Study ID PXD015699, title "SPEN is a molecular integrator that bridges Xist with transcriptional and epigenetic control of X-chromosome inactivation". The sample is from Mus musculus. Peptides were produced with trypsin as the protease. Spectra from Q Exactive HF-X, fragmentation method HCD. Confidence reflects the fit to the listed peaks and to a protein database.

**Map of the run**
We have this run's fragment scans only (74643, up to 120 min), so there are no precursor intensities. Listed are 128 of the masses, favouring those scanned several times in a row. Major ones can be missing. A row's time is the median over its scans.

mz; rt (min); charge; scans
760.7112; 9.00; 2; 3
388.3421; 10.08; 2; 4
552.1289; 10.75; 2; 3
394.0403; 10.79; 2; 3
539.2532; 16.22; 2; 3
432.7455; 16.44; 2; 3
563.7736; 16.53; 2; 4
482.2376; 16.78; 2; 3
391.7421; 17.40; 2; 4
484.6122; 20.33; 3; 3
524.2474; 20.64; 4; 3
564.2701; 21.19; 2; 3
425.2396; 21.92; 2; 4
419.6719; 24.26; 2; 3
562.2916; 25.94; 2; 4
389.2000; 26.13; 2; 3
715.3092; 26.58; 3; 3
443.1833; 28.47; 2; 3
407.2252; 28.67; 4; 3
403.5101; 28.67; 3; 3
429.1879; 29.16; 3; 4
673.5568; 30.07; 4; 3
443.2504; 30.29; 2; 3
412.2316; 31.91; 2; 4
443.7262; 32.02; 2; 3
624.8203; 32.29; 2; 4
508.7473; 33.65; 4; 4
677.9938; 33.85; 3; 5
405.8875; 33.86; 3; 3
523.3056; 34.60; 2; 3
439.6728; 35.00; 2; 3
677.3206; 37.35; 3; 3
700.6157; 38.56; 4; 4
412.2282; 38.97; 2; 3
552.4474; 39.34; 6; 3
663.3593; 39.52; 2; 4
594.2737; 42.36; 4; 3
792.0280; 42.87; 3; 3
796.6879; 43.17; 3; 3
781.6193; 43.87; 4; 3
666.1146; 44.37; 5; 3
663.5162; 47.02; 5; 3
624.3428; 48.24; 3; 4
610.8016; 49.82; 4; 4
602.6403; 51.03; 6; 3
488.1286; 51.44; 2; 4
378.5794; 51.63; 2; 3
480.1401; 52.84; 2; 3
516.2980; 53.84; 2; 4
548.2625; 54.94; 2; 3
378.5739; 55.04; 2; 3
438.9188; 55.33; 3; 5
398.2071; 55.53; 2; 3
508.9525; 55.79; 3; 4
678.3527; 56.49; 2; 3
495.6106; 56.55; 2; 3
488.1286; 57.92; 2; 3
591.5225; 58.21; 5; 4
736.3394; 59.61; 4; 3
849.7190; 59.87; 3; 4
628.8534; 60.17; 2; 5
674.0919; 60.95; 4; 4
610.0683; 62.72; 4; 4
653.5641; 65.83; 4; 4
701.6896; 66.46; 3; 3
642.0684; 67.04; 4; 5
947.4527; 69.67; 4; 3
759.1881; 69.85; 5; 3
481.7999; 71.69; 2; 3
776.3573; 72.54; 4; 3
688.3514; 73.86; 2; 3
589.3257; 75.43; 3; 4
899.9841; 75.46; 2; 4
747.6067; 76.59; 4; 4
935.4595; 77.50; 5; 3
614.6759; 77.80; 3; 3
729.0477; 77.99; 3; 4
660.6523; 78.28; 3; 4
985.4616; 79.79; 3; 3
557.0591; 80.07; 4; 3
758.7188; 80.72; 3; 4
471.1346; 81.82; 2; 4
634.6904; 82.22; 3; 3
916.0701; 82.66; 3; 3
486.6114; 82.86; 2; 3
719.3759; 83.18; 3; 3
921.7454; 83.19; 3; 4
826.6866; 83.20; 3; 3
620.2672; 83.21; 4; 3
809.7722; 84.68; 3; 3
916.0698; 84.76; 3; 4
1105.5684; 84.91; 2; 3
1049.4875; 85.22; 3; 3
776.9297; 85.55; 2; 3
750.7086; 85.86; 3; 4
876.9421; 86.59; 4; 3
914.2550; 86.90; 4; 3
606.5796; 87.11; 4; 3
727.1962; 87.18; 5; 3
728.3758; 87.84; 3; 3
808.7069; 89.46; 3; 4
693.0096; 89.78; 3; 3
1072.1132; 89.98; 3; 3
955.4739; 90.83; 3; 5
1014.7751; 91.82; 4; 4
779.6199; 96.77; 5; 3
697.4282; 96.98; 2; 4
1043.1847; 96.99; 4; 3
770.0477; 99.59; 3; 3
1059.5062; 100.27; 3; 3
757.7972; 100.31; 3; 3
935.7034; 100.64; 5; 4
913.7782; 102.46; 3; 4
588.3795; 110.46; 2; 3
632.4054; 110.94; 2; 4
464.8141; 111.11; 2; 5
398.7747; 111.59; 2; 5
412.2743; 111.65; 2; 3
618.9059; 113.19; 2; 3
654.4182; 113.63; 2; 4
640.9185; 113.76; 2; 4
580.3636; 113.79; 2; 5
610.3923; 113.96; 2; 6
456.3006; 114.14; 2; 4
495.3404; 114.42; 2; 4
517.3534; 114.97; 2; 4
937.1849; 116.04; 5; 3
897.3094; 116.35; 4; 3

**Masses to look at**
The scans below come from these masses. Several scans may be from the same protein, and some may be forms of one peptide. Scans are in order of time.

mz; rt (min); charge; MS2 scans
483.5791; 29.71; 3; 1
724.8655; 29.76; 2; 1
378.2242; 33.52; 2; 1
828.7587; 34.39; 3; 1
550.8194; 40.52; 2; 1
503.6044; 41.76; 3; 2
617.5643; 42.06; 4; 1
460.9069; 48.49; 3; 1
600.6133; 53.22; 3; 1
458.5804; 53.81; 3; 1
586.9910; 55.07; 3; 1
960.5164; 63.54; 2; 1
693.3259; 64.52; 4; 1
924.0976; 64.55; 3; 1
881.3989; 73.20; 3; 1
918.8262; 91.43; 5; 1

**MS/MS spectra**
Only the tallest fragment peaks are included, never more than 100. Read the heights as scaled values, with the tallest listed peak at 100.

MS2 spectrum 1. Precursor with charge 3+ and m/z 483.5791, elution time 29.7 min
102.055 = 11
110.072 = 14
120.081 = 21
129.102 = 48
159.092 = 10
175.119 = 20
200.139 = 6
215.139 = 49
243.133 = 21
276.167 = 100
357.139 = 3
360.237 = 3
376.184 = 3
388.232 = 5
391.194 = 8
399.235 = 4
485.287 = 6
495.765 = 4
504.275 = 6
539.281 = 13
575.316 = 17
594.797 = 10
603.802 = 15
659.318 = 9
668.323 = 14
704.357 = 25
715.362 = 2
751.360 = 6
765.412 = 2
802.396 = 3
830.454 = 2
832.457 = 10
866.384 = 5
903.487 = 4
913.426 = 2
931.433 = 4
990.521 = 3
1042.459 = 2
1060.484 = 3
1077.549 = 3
Marked peaks: 175.119 (y1 +R), 276.167 (y2 +T), 391.194 (y3 +D), 504.275 (y4 +L), 575.316 (y5 +A), 704.357 (y6 +E), 832.457 (y7 +K), 903.487 (y8 +A), 990.521 (y9 +S), 495.765 (y9++), 1077.549 (y10 +S), 539.281 (y10++), 603.802 (y11++ +E), 668.323 (y12++ +E), 243.133 (b2 +LE), 594.797 (y11-H2O++), 659.318 (y12-H2O++), 215.139 (a2), 200.139 (AK internal), 102.055 (immonium E)
Hits:
- LEESSAKEALDTR (confidence 99%)
Source protein: Lysine-specific demethylase 4C (Kdm4c, Q8VCD7)

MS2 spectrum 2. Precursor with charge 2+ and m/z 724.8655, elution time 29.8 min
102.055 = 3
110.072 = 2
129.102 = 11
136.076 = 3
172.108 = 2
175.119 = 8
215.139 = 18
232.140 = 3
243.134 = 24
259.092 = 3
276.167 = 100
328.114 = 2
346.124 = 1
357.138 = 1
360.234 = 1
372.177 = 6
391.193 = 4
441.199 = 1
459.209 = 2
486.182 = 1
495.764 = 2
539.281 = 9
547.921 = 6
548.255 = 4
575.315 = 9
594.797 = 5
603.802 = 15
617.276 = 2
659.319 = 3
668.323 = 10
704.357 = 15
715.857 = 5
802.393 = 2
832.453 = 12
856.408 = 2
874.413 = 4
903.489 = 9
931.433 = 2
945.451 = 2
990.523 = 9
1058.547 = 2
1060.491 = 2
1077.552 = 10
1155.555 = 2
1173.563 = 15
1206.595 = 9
Same neutral mass as scan 1, at another charge and at about the same time. The peaks in common include scan 1's y7, y8, y9, y9++, y10, y10++, y11++ and y12++.
Marked peaks: 175.119 (y1 +R), 276.167 (y2 +T), 391.193 (y3 +D), 575.315 (y5 +AL), 704.357 (y6 +E), 832.453 (y7 +K), 903.489 (y8 +A), 990.523 (y9 +S), 495.764 (y9++), 1077.552 (y10 +S), 539.281 (y10++), 1206.595 (y11 +E), 603.802 (y11++), 668.323 (y12++ +E), 243.134 (b2 +LE), 372.177 (b3 +E), 459.209 (b4 +S), 617.276 (b6 +SA), 874.413 (b8 +KE), 945.451 (b9 +A), 1173.563 (b11 +LD), 594.797 (y11-H2O++), 659.319 (y12-H2O++), 441.199 (b4-H2O), 856.408 (b8-H2O), 1155.555 (b11-H2O), 215.139 (a2), 715.857 (precursor-H2O++), 259.092 (EE internal), 328.114 (EES-H2O internal), 346.124 (EES internal), 102.055 (immonium E)
Hits:
- LEESSAKEALDTR (confidence 99%)
Source protein: Lysine-specific demethylase 4C (Kdm4c, Q8VCD7)

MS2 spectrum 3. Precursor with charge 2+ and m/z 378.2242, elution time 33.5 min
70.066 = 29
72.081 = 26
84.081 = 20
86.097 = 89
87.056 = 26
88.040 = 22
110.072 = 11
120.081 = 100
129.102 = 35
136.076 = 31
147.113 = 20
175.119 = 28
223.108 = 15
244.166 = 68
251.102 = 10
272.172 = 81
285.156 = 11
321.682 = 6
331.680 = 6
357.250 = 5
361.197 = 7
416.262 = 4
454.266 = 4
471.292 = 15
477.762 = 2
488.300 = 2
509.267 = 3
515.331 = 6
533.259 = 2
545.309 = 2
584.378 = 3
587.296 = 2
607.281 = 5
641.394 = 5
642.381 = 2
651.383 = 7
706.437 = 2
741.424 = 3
Marked peaks: 147.113 (y1 +K), 244.166 (y2 +P), 357.250 (y3 +I), 471.292 (y4 +N), 584.378 (y5 +L), 641.394 (y6 +G), 285.156 (b3 +NGL), 129.102 (y1-H2O), 454.266 (y4-NH3), 87.056 (a1), 70.066 (immonium P), 84.081 (immonium K-NH3), 86.097 (immonium L/I)
Hits:
- NGLNIPK (confidence 99%)
Source protein: Lysine-specific demethylase 4C (Kdm4c, Q8VCD7)

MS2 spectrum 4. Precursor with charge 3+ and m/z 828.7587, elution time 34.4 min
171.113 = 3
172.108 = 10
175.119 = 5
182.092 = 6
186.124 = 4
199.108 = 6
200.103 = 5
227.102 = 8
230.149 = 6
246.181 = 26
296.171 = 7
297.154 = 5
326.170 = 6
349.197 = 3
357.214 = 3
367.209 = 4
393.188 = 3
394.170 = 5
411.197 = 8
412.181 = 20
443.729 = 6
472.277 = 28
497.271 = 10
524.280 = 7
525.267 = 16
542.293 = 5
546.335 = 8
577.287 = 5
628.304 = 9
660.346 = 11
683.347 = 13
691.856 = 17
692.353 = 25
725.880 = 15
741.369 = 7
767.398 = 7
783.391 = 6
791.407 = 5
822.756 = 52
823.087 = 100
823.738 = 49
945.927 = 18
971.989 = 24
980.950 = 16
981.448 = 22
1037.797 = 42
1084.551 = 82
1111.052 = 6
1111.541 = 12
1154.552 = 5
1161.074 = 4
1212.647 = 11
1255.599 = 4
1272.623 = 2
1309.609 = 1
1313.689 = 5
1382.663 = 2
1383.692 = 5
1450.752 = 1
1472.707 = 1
Marked peaks: 246.181 (y2 +VK), 472.277 (y4 +PE), 443.729 (y8++), 1084.551 (y10 +PT), 1212.647 (y11 +K), 1313.689 (y12 +T), 1450.752 (y13 +H), 725.880 (y13++), 783.391 (y14++ +D), 971.989 (y17++ +YTI), 542.293 (b5), 1272.623 (b11), 357.214 (y3-H2O), 296.171 (b3-H2O), 297.154 (b3-NH3), 411.197 (b4-H2O), 412.181 (b4-NH3), 524.280 (b5-H2O), 525.267 (b5-NH3), 1154.552 (b10-NH3), 577.287 (b10-H2O++), 1255.599 (b11-NH3), 628.304 (b11-NH3++), 1383.692 (b12-NH3), 691.856 (b12-H2O++), 692.353 (b12-NH3++), 1111.541 (b20-NH3++), 1161.074 (b21-NH3++), 822.756 (precursor-H2O+++), 823.087 (precursor-NH3+++), 171.113 (PT-CO internal), 186.124 (GK internal), 199.108 (PT internal), 227.102 (PE internal), 230.149 (TK internal), 326.170 (PEV internal), 349.197 (HTK-H2O internal), 367.209 (HTK internal)
Hits:
- QGKDIYTIDHTKPTPESTPEVK (confidence 90%)
Source protein: Lysine-specific demethylase 4C (Kdm4c, Q8VCD7)

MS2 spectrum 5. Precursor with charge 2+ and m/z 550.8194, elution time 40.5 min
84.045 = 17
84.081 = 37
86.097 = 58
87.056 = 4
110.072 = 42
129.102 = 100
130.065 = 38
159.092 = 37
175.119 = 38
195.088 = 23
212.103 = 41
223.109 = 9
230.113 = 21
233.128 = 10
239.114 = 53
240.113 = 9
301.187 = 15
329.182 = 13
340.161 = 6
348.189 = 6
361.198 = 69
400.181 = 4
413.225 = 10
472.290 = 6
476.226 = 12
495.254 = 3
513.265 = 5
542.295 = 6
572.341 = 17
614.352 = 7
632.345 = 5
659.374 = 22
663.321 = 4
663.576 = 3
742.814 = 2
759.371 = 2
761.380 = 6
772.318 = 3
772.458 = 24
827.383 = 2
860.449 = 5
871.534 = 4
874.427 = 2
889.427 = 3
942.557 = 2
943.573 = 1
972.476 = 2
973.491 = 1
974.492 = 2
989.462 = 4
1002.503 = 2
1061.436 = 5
Marked peaks: 572.341 (y5), 659.374 (y6 +S), 772.458 (y7 +I), 871.534 (y8 +V), 942.557 (y9 +A), 230.113 (b3 +ASA), 329.182 (b4 +V), 129.102 (y1-H2O), 212.103 (b3-H2O), 301.187 (a4), 400.181 (SPSQ internal), 84.045 (immonium Q-NH3), 84.081 (immonium K-NH3), 86.097 (immonium L/I)
Hits:
- ASAVISPSQLK (confidence 99%)
Source protein: Lysine-specific demethylase 4C (Kdm4c, Q8VCD7)

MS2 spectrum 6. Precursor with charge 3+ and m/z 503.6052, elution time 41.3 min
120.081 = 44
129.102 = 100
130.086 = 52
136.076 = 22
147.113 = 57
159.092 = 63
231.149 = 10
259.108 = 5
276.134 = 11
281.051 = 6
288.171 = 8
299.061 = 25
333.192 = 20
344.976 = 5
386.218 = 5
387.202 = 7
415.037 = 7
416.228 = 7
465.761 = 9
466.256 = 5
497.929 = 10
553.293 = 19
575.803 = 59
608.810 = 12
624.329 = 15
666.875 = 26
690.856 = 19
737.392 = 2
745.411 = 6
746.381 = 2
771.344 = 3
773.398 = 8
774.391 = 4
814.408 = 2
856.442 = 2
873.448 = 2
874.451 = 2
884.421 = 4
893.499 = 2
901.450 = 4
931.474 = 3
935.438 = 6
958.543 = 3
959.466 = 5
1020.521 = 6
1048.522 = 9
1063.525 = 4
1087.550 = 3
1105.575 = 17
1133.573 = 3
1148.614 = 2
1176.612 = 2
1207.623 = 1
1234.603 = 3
Marked peaks: 147.113 (y1 +K), 333.192 (y2 +W), 737.392 (y5 +YQI), 893.499 (y6 +R), 1105.575 (y8 +PD), 553.293 (y8++), 690.856 (y10++ +FQ), 1063.525 (b8), 1176.612 (b9 +I), 129.102 (y1-H2O), 130.086 (y1-NH3), 608.810 (y9-NH3++), 386.218 (b3-H2O), 387.202 (b3-NH3), 1148.614 (a9), 497.929 (precursor-NH3+++), 276.134 (FQ internal), 773.398 (PDRYQI internal), 120.081 (immonium F), 136.076 (immonium Y), 159.092 (immonium W)
Hits:
- KFQPDRYQIWK (confidence 99%)
Source protein: Lysine-specific demethylase 4C (Kdm4c, Q8VCD7)

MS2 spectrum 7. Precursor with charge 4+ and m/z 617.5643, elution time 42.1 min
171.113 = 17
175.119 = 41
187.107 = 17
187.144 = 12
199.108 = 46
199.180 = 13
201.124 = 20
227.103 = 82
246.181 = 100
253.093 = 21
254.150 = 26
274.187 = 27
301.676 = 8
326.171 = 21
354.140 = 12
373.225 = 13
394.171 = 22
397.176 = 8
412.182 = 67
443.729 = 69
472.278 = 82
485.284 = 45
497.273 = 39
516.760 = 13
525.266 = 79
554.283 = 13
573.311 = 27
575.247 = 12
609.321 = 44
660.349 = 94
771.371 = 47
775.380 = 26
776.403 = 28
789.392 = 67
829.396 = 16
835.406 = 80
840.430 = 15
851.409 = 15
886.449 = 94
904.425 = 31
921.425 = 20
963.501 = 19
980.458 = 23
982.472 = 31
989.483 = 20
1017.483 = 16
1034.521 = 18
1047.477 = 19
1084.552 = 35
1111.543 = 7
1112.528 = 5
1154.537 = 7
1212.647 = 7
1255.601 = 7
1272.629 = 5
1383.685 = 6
Relative to scan 4, this peptide measures about 17.03 Da lighter. The peaks in common include scan 4's y2, y4, y8++, y10 and y11. Shifted by that mass: that scan's b5 to 525.266, b11 to 1255.601.
Marked peaks: 246.181 (y2 +VK), 472.278 (y4 +PE), 660.349 (y6 +ST), 886.449 (y8 +PE), 443.729 (y8++), 1084.552 (y10 +PT), 1212.647 (y11 +K), 412.182 (b4), 525.266 (b5 +I), 789.392 (b7 +YT), 1017.483 (b9 +ID), 1154.537 (b10 +H), 1255.601 (b11 +T), 1383.685 (b12 +K), 1111.543 (b20++), 394.171 (b4-H2O), 771.371 (b7-H2O), 989.483 (b18-H2O++), 497.273 (a5), 171.113 (PT-CO internal), 199.108 (PT internal), 227.103 (PE internal), 253.093 (DH internal), 326.171 (PEV internal), 354.140 (DHT internal)
Hits:
- (-17.03)-QGKDIYTIDHTKPTPESTPEVK (confidence 99%)
Source protein: Lysine-specific demethylase 4C (Kdm4c, Q8VCD7)

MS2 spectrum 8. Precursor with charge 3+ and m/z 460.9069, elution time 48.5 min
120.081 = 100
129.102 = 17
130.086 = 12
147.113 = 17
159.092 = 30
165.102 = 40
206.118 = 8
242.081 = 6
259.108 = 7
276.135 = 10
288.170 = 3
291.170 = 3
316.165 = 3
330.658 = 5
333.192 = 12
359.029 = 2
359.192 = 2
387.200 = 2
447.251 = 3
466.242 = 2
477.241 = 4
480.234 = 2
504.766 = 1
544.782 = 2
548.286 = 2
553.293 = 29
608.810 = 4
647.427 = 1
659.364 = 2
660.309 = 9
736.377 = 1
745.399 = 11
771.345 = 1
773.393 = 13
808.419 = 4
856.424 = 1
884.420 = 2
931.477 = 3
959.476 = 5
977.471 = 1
Against scan 6, the neutral mass is about 128.09 Da lighter. The peaks in common include that scan's y1, y2 and y8++.
Marked peaks: 147.113 (y1 +K), 333.192 (y2 +W), 447.251 (y6++), 504.766 (y7++ +D), 553.293 (y8++ +P), 276.135 (b2 +FQ), 129.102 (y1-H2O), 130.086 (y1-NH3), 316.165 (y2-NH3), 544.782 (y8-NH3++), 259.108 (b2-NH3), 660.309 (PDRYQ internal), 773.393 (PDRYQI internal), 120.081 (immonium F), 159.092 (immonium W)
Hits:
- FQPDRYQIWK (confidence 99%)
Source protein: Lysine-specific demethylase 4C (Kdm4c, Q8VCD7)

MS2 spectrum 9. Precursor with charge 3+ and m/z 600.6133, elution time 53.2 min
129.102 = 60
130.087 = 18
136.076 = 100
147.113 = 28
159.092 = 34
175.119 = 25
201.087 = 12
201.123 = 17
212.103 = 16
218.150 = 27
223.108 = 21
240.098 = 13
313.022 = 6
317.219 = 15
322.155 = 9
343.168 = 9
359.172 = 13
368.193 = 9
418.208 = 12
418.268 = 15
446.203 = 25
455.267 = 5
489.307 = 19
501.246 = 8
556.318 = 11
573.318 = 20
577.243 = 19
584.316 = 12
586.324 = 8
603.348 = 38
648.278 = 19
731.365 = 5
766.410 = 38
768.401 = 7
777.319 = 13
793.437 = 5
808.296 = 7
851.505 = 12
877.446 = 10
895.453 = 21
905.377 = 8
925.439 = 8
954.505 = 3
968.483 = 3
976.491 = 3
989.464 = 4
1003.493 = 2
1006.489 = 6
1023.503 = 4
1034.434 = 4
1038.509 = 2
Marked peaks: 147.113 (y1 +K), 218.150 (y2 +A), 317.219 (y3 +V), 418.268 (y4 +T), 489.307 (y5 +A), 603.348 (y6 +N), 766.410 (y7 +Y), 895.453 (y8 +E), 1023.503 (y9 +Q), 446.203 (b4), 577.243 (b5 +M), 648.278 (b6 +A), 777.319 (b7 +E), 905.377 (b8 +Q), 1034.434 (b9 +E), 129.102 (y1-H2O), 130.087 (y1-NH3), 201.123 (y2-NH3), 586.324 (y6-NH3), 877.446 (y8-H2O), 1006.489 (y9-NH3), 418.208 (a4), 201.087 (AE internal), 212.103 (PN internal), 359.172 (PNF internal), 136.076 (immonium Y)
Hits:
- SPNFMAEQEYNATVAK (confidence 99%)
Source protein: Lysine-specific demethylase 4C (Kdm4c, Q8VCD7)

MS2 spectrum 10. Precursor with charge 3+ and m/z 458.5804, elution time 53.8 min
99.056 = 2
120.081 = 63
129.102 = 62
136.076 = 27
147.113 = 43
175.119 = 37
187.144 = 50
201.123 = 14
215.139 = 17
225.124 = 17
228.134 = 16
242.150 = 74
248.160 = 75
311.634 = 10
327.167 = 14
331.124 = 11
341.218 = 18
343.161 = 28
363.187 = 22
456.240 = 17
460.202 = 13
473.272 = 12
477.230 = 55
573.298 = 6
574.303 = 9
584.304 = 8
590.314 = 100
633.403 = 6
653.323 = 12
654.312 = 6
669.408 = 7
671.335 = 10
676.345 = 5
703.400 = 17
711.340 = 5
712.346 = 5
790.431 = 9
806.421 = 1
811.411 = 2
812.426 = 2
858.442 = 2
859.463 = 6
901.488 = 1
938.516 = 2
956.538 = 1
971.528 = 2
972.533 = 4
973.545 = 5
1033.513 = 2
Marked peaks: 147.113 (y1 +K), 248.160 (y2 +T), 363.187 (y3 +D), 477.230 (y4 +N), 590.314 (y5 +L), 703.400 (y6 +L), 790.431 (y7 +S), 1033.513 (y9 +DQ), 242.150 (b2 +IQ), 341.218 (b3 +V), 456.240 (b4 +D), 584.304 (b5 +Q), 671.335 (b6 +S), 129.102 (y1-H2O), 460.202 (y4-NH3), 225.124 (b2-NH3), 653.323 (b6-H2O), 654.312 (b6-NH3), 201.123 (SL internal), 228.134 (QV internal), 331.124 (DQS internal), 343.161 (QVD internal)
Hits:
- IQVDQSLLNDTK (confidence 99%)
Source protein: Lysine-specific demethylase 4C (Kdm4c, Q8VCD7)

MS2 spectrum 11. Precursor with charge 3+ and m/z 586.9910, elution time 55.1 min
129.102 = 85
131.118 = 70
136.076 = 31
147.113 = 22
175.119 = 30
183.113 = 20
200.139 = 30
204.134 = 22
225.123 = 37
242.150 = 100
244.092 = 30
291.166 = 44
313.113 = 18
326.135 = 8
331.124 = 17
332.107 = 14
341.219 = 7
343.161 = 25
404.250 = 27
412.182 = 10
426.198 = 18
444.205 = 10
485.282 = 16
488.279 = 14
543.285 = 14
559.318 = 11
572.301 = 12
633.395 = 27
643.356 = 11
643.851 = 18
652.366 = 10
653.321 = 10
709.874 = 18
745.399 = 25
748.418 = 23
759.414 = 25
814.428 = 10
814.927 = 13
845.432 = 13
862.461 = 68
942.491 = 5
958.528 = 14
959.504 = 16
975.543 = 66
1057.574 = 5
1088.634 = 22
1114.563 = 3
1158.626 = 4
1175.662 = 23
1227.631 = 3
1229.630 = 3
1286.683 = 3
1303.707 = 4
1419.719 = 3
Compared with scan 10, this peptide measures about 385.23 Da heavier. Shared peaks include that scan's b2, b3 and y1. Shifted by that mass: scan 10's y2 to 633.395 (y6 here), y3 to 748.418 (y7 here), y4 to 862.461 (y8 here), y5 to 975.543 (y9 here), y6 to 1088.634 (y10 here).
Marked peaks: 147.113 (y1 +K), 204.134 (y2 +G), 291.166 (y3 +S), 404.250 (y4 +L), 633.395 (y6 +TK), 748.418 (y7 +D), 862.461 (y8 +N), 975.543 (y9 +L), 488.279 (y9++), 1088.634 (y10 +L), 1175.662 (y11 +S), 1303.707 (y12 +Q), 652.366 (y12++), 709.874 (y13++ +D), 759.414 (y14++ +V), 242.150 (b2 +IQ), 341.219 (b3 +V), 1227.631 (b11), 129.102 (y1-H2O), 845.432 (y8-NH3), 958.528 (y9-NH3), 1158.626 (y11-NH3), 1286.683 (y12-NH3), 643.356 (y12-H2O++), 643.851 (y12-NH3++), 814.428 (y15-H2O++), 814.927 (y15-NH3++), 225.123 (b2-NH3), 653.321 (b6-H2O), 244.092 (DQ internal), 313.113 (DQS-H2O internal), 331.124 (DQS internal), 343.161 (QVD internal)
Hits:
- IQVDQSLLNDTKLSGK (confidence 99%)
Source protein: Lysine-specific demethylase 4C (Kdm4c, Q8VCD7)

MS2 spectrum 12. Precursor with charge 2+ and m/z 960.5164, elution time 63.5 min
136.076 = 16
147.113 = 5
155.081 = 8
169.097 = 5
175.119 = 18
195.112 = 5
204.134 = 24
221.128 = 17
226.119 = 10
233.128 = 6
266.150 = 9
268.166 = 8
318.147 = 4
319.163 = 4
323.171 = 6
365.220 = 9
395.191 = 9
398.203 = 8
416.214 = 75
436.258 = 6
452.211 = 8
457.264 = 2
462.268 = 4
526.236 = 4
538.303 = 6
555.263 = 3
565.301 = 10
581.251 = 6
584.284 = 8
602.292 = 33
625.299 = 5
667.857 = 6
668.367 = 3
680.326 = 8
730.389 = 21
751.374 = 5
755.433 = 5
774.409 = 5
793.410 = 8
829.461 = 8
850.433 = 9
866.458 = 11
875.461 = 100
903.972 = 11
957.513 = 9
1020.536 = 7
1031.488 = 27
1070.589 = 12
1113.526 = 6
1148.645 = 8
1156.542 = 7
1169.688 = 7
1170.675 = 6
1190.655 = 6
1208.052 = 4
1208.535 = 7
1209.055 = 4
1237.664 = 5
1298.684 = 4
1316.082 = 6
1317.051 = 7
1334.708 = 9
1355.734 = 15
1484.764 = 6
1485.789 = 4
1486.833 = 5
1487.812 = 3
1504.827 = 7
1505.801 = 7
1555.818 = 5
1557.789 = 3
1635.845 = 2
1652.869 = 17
Marked peaks: 147.113 (y1 +K), 204.134 (y2 +G), 319.163 (y3 +D), 416.214 (y4 +P), 602.292 (y5 +W), 730.389 (y6 +K), 829.461 (y7 +V), 957.513 (y8 +Q), 1070.589 (y9 +I), 1169.688 (y10 +V), 1355.734 (y12 +GE), 1484.764 (y13 +E), 1555.818 (y14 +A), 1652.869 (y15 +P), 875.461 (y16++ +P), 903.972 (y17++ +G), 268.166 (b3 +LGP), 365.220 (b4 +P), 436.258 (b5 +A), 565.301 (b6 +E), 751.374 (b8 +GE), 850.433 (b9 +V), 1190.655 (b12 +IQV), 1504.827 (b14 +KW), 398.203 (y4-H2O), 584.284 (y5-H2O), 1635.845 (y15-NH3), 866.458 (y16-H2O++), 1486.833 (b14-H2O), 1487.812 (b14-NH3), 155.081 (GP internal), 169.097 (PA internal), 195.112 (PP internal), 266.150 (PPA internal), 323.171 (GPPA internal), 395.191 (PPAE internal)
Hits:
- LGPPAEGEVIQVKWPDGK (confidence 99%)
Source protein: Lysine-specific demethylase 4C (Kdm4c, Q8VCD7)

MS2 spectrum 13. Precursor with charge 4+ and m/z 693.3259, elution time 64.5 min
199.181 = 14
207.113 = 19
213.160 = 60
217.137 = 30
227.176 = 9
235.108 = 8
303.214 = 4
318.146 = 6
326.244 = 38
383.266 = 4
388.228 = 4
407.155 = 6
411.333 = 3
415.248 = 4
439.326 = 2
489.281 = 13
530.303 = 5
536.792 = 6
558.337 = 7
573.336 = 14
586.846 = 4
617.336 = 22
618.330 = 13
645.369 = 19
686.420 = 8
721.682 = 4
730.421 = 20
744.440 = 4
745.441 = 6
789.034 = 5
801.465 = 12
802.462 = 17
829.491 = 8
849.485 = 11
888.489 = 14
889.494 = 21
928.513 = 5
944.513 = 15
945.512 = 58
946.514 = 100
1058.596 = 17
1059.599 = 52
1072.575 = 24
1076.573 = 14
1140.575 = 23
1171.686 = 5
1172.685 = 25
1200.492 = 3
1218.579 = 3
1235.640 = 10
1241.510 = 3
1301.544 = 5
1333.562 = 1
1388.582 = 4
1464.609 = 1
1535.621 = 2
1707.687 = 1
Marked peaks: 303.214 (y2 +RK), 489.281 (y4 +GE), 617.336 (y5 +Q), 730.421 (y6 +I), 829.491 (y7 +V), 415.248 (y7++), 944.513 (y8 +D), 1072.575 (y10 +GA), 536.792 (y10++), 1235.640 (y11 +Y), 235.108 (b2 +FS), 1388.582 (b12), 318.146 (b3-H2O), 207.113 (a2), 407.155 (YGAD internal)
Hits:
- FSTASDMRFEDTFYGADVIQGERK (confidence 90%)
Source protein: Lysine-specific demethylase 4C (Kdm4c, Q8VCD7)
Probable second peptide in the scan: VIIIGSGVSGLAAAR (2+, m/z 692.42): 213.160 (b2), 326.244 (b3), 388.228 (y4), 439.326 (b4), 558.337 (y6), 645.369 (y7), 744.440 (y8), 888.489 (y10), 945.512 (y11), 1058.596 (y12), 1171.686 (y13)

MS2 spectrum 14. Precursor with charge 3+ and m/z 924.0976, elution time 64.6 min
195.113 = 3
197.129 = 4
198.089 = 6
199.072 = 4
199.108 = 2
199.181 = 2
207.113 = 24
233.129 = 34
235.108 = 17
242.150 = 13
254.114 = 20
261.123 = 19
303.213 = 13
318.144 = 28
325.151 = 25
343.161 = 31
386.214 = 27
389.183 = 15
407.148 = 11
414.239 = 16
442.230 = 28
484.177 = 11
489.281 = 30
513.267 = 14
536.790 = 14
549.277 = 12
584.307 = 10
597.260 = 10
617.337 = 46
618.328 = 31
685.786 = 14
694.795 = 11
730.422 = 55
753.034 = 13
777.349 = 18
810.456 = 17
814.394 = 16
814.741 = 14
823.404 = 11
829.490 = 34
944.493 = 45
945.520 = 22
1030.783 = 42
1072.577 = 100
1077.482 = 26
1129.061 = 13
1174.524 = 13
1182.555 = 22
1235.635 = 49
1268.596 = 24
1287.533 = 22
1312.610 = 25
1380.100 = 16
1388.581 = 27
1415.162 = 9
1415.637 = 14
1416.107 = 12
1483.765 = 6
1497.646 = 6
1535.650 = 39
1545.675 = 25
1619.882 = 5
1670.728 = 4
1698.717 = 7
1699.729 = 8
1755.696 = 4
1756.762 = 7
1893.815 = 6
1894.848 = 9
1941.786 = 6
Same neutral mass as scan 13, in a different charge state and at about the same time. The peaks in common include scan 13's y2, y4, y5, y6, y7, y10, y10++ and y11.
Marked peaks: 303.213 (y2 +RK), 489.281 (y4 +GE), 617.337 (y5 +Q), 730.422 (y6 +I), 829.490 (y7 +V), 1072.577 (y10 +GAD), 536.790 (y10++), 1235.635 (y11 +Y), 618.328 (y11++), 1483.765 (y13 +TF), 1182.555 (y20++), 1268.596 (y22++ +TA), 235.108 (b2 +FS), 1287.533 (b11), 1388.581 (b12 +T), 694.795 (b12++), 1535.650 (b13 +F), 1698.717 (b14 +Y), 1941.786 (b17 +GAD), 1077.482 (b19++ +VI), 318.144 (b3-H2O), 389.183 (b4-H2O), 685.786 (b12-H2O++), 207.113 (a2), 1670.728 (a14), 242.150 (IQ internal), 343.161 (GADV internal), 1699.729 (b14 isotope)
Hits:
- FSTASDMRFEDTFYGADVIQGERK (confidence 99%)
Source protein: Lysine-specific demethylase 4C (Kdm4c, Q8VCD7)

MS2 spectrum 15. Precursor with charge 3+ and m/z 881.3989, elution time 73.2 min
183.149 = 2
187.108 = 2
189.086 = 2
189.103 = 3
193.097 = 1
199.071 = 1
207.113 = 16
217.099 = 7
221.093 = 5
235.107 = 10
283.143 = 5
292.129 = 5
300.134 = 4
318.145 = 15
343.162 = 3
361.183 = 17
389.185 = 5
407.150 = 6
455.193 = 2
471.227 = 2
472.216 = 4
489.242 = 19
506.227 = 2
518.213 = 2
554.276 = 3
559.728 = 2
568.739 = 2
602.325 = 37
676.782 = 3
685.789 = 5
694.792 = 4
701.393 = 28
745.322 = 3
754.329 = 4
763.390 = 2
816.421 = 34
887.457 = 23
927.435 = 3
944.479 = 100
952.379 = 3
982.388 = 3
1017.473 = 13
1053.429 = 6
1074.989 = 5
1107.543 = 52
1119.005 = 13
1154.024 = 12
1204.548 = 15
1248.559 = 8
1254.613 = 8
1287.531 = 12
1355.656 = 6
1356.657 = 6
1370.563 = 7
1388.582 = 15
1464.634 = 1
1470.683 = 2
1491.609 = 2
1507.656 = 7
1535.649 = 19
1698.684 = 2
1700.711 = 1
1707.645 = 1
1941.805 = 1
Relative to scan 14, this peptide measures about 128.10 Da lighter. Shared peaks include scan 14's b2, b11, b12, b12++, b13 and b17. Moved by the same mass: that scan's y4 to 361.183 (y3 here), y5 to 489.242 (y4 here), y6 to 602.325 (y5 here), y7 to 701.393 (y6 here), y10 to 944.479 (y9 here).
Marked peaks: 361.183 (y3 +GER), 489.242 (y4 +Q), 602.325 (y5 +I), 701.393 (y6 +V), 816.421 (y7 +D), 887.457 (y8 +A), 944.479 (y9 +G), 1107.543 (y10 +Y), 554.276 (y10++), 1254.613 (y11 +F), 1355.656 (y12 +T), 1470.683 (y13 +D), 1017.473 (y17++), 1074.989 (y18++ +D), 1154.024 (y20++ +AS), 1204.548 (y21++ +T), 235.107 (b2 +FS), 1287.531 (b11), 1388.582 (b12 +T), 694.792 (b12++), 1535.649 (b13 +F), 1941.805 (b17), 471.227 (y4-H2O), 472.216 (y4-NH3), 217.099 (b2-H2O), 318.145 (b3-H2O), 389.185 (b4-H2O), 1370.563 (b12-H2O), 685.789 (b12-H2O++), 207.113 (a2), 1507.656 (a13), 189.086 (ST internal), 193.097 (YG-CO internal), 221.093 (YG internal), 292.129 (YGA internal), 343.162 (GADV internal), 1356.657 (y12 isotope)
Hits:
- FSTASDMRFEDTFYGADVIQGER (confidence 99%)
Source protein: Lysine-specific demethylase 4C (Kdm4c, Q8VCD7)

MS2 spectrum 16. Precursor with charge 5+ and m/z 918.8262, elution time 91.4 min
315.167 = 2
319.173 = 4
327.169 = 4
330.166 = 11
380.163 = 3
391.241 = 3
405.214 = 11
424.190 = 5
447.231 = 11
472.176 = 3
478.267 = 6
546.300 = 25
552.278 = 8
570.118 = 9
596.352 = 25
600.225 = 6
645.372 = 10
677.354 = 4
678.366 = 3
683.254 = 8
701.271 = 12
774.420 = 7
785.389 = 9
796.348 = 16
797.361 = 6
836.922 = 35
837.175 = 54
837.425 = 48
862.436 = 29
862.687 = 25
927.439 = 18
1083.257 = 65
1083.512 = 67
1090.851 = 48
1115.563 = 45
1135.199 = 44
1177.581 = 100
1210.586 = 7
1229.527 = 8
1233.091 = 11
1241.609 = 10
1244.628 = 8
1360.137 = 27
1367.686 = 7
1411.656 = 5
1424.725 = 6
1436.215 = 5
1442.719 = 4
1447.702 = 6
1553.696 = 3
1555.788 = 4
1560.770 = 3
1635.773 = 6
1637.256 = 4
Marked peaks: 319.173 (y3 +SGR), 447.231 (y4 +Q), 546.300 (y5 +V), 645.372 (y6 +V), 774.420 (y7 +E), 1210.586 (y21++), 1360.137 (y24++ +PDS), 1635.773 (y28++), 1090.851 (y28+++), 1411.656 (y37+++), 927.439 (b16-H2O++)
Hits:
- MEPNCAICTLLMPYYKPDSSKEENDSRWETAVNEVVQSGR (confidence 60%)
Source protein: Lysine-specific demethylase 4C (Kdm4c, Q8VCD7), if the peptide is right

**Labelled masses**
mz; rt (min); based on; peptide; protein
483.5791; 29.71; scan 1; LEESSAKEALDTR; Kdm4c
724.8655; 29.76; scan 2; LEESSAKEALDTR; Kdm4c
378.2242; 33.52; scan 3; NGLNIPK; Kdm4c
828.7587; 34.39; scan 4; QGKDIYTIDHTKPTPESTPEVK; Kdm4c
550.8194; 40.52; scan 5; ASAVISPSQLK; Kdm4c
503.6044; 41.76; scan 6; KFQPDRYQIWK; Kdm4c
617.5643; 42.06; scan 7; (-17.03)-QGKDIYTIDHTKPTPESTPEVK; Kdm4c
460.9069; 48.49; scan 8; FQPDRYQIWK; Kdm4c
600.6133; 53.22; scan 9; SPNFMAEQEYNATVAK; Kdm4c
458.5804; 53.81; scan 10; IQVDQSLLNDTK; Kdm4c
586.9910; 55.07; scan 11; IQVDQSLLNDTKLSGK; Kdm4c
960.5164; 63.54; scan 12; LGPPAEGEVIQVKWPDGK; Kdm4c
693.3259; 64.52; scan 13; FSTASDMRFEDTFYGADVIQGERK; Kdm4c
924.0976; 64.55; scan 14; FSTASDMRFEDTFYGADVIQGERK; Kdm4c
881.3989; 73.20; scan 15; FSTASDMRFEDTFYGADVIQGER; Kdm4c
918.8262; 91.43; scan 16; MEPNCAICTLLMPYYKPDSSKEENDSRWETAVNEVVQSGR (uncertain); Kdm4c, if the peptide is right

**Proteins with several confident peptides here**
- Scans 1, 2, 3, 4, 5, 6, 7, 8, 9, 10, 11, 12, 13, 14 and 15: 12 peptides of Lysine-specific demethylase 4C (Kdm4c, Q8VCD7). These scans cover residues 325-357, 424-452, 470-480, 551-557, 623-638, 932-949 and 996-1019 of its 1054 residues. Scan 16 may belong here too.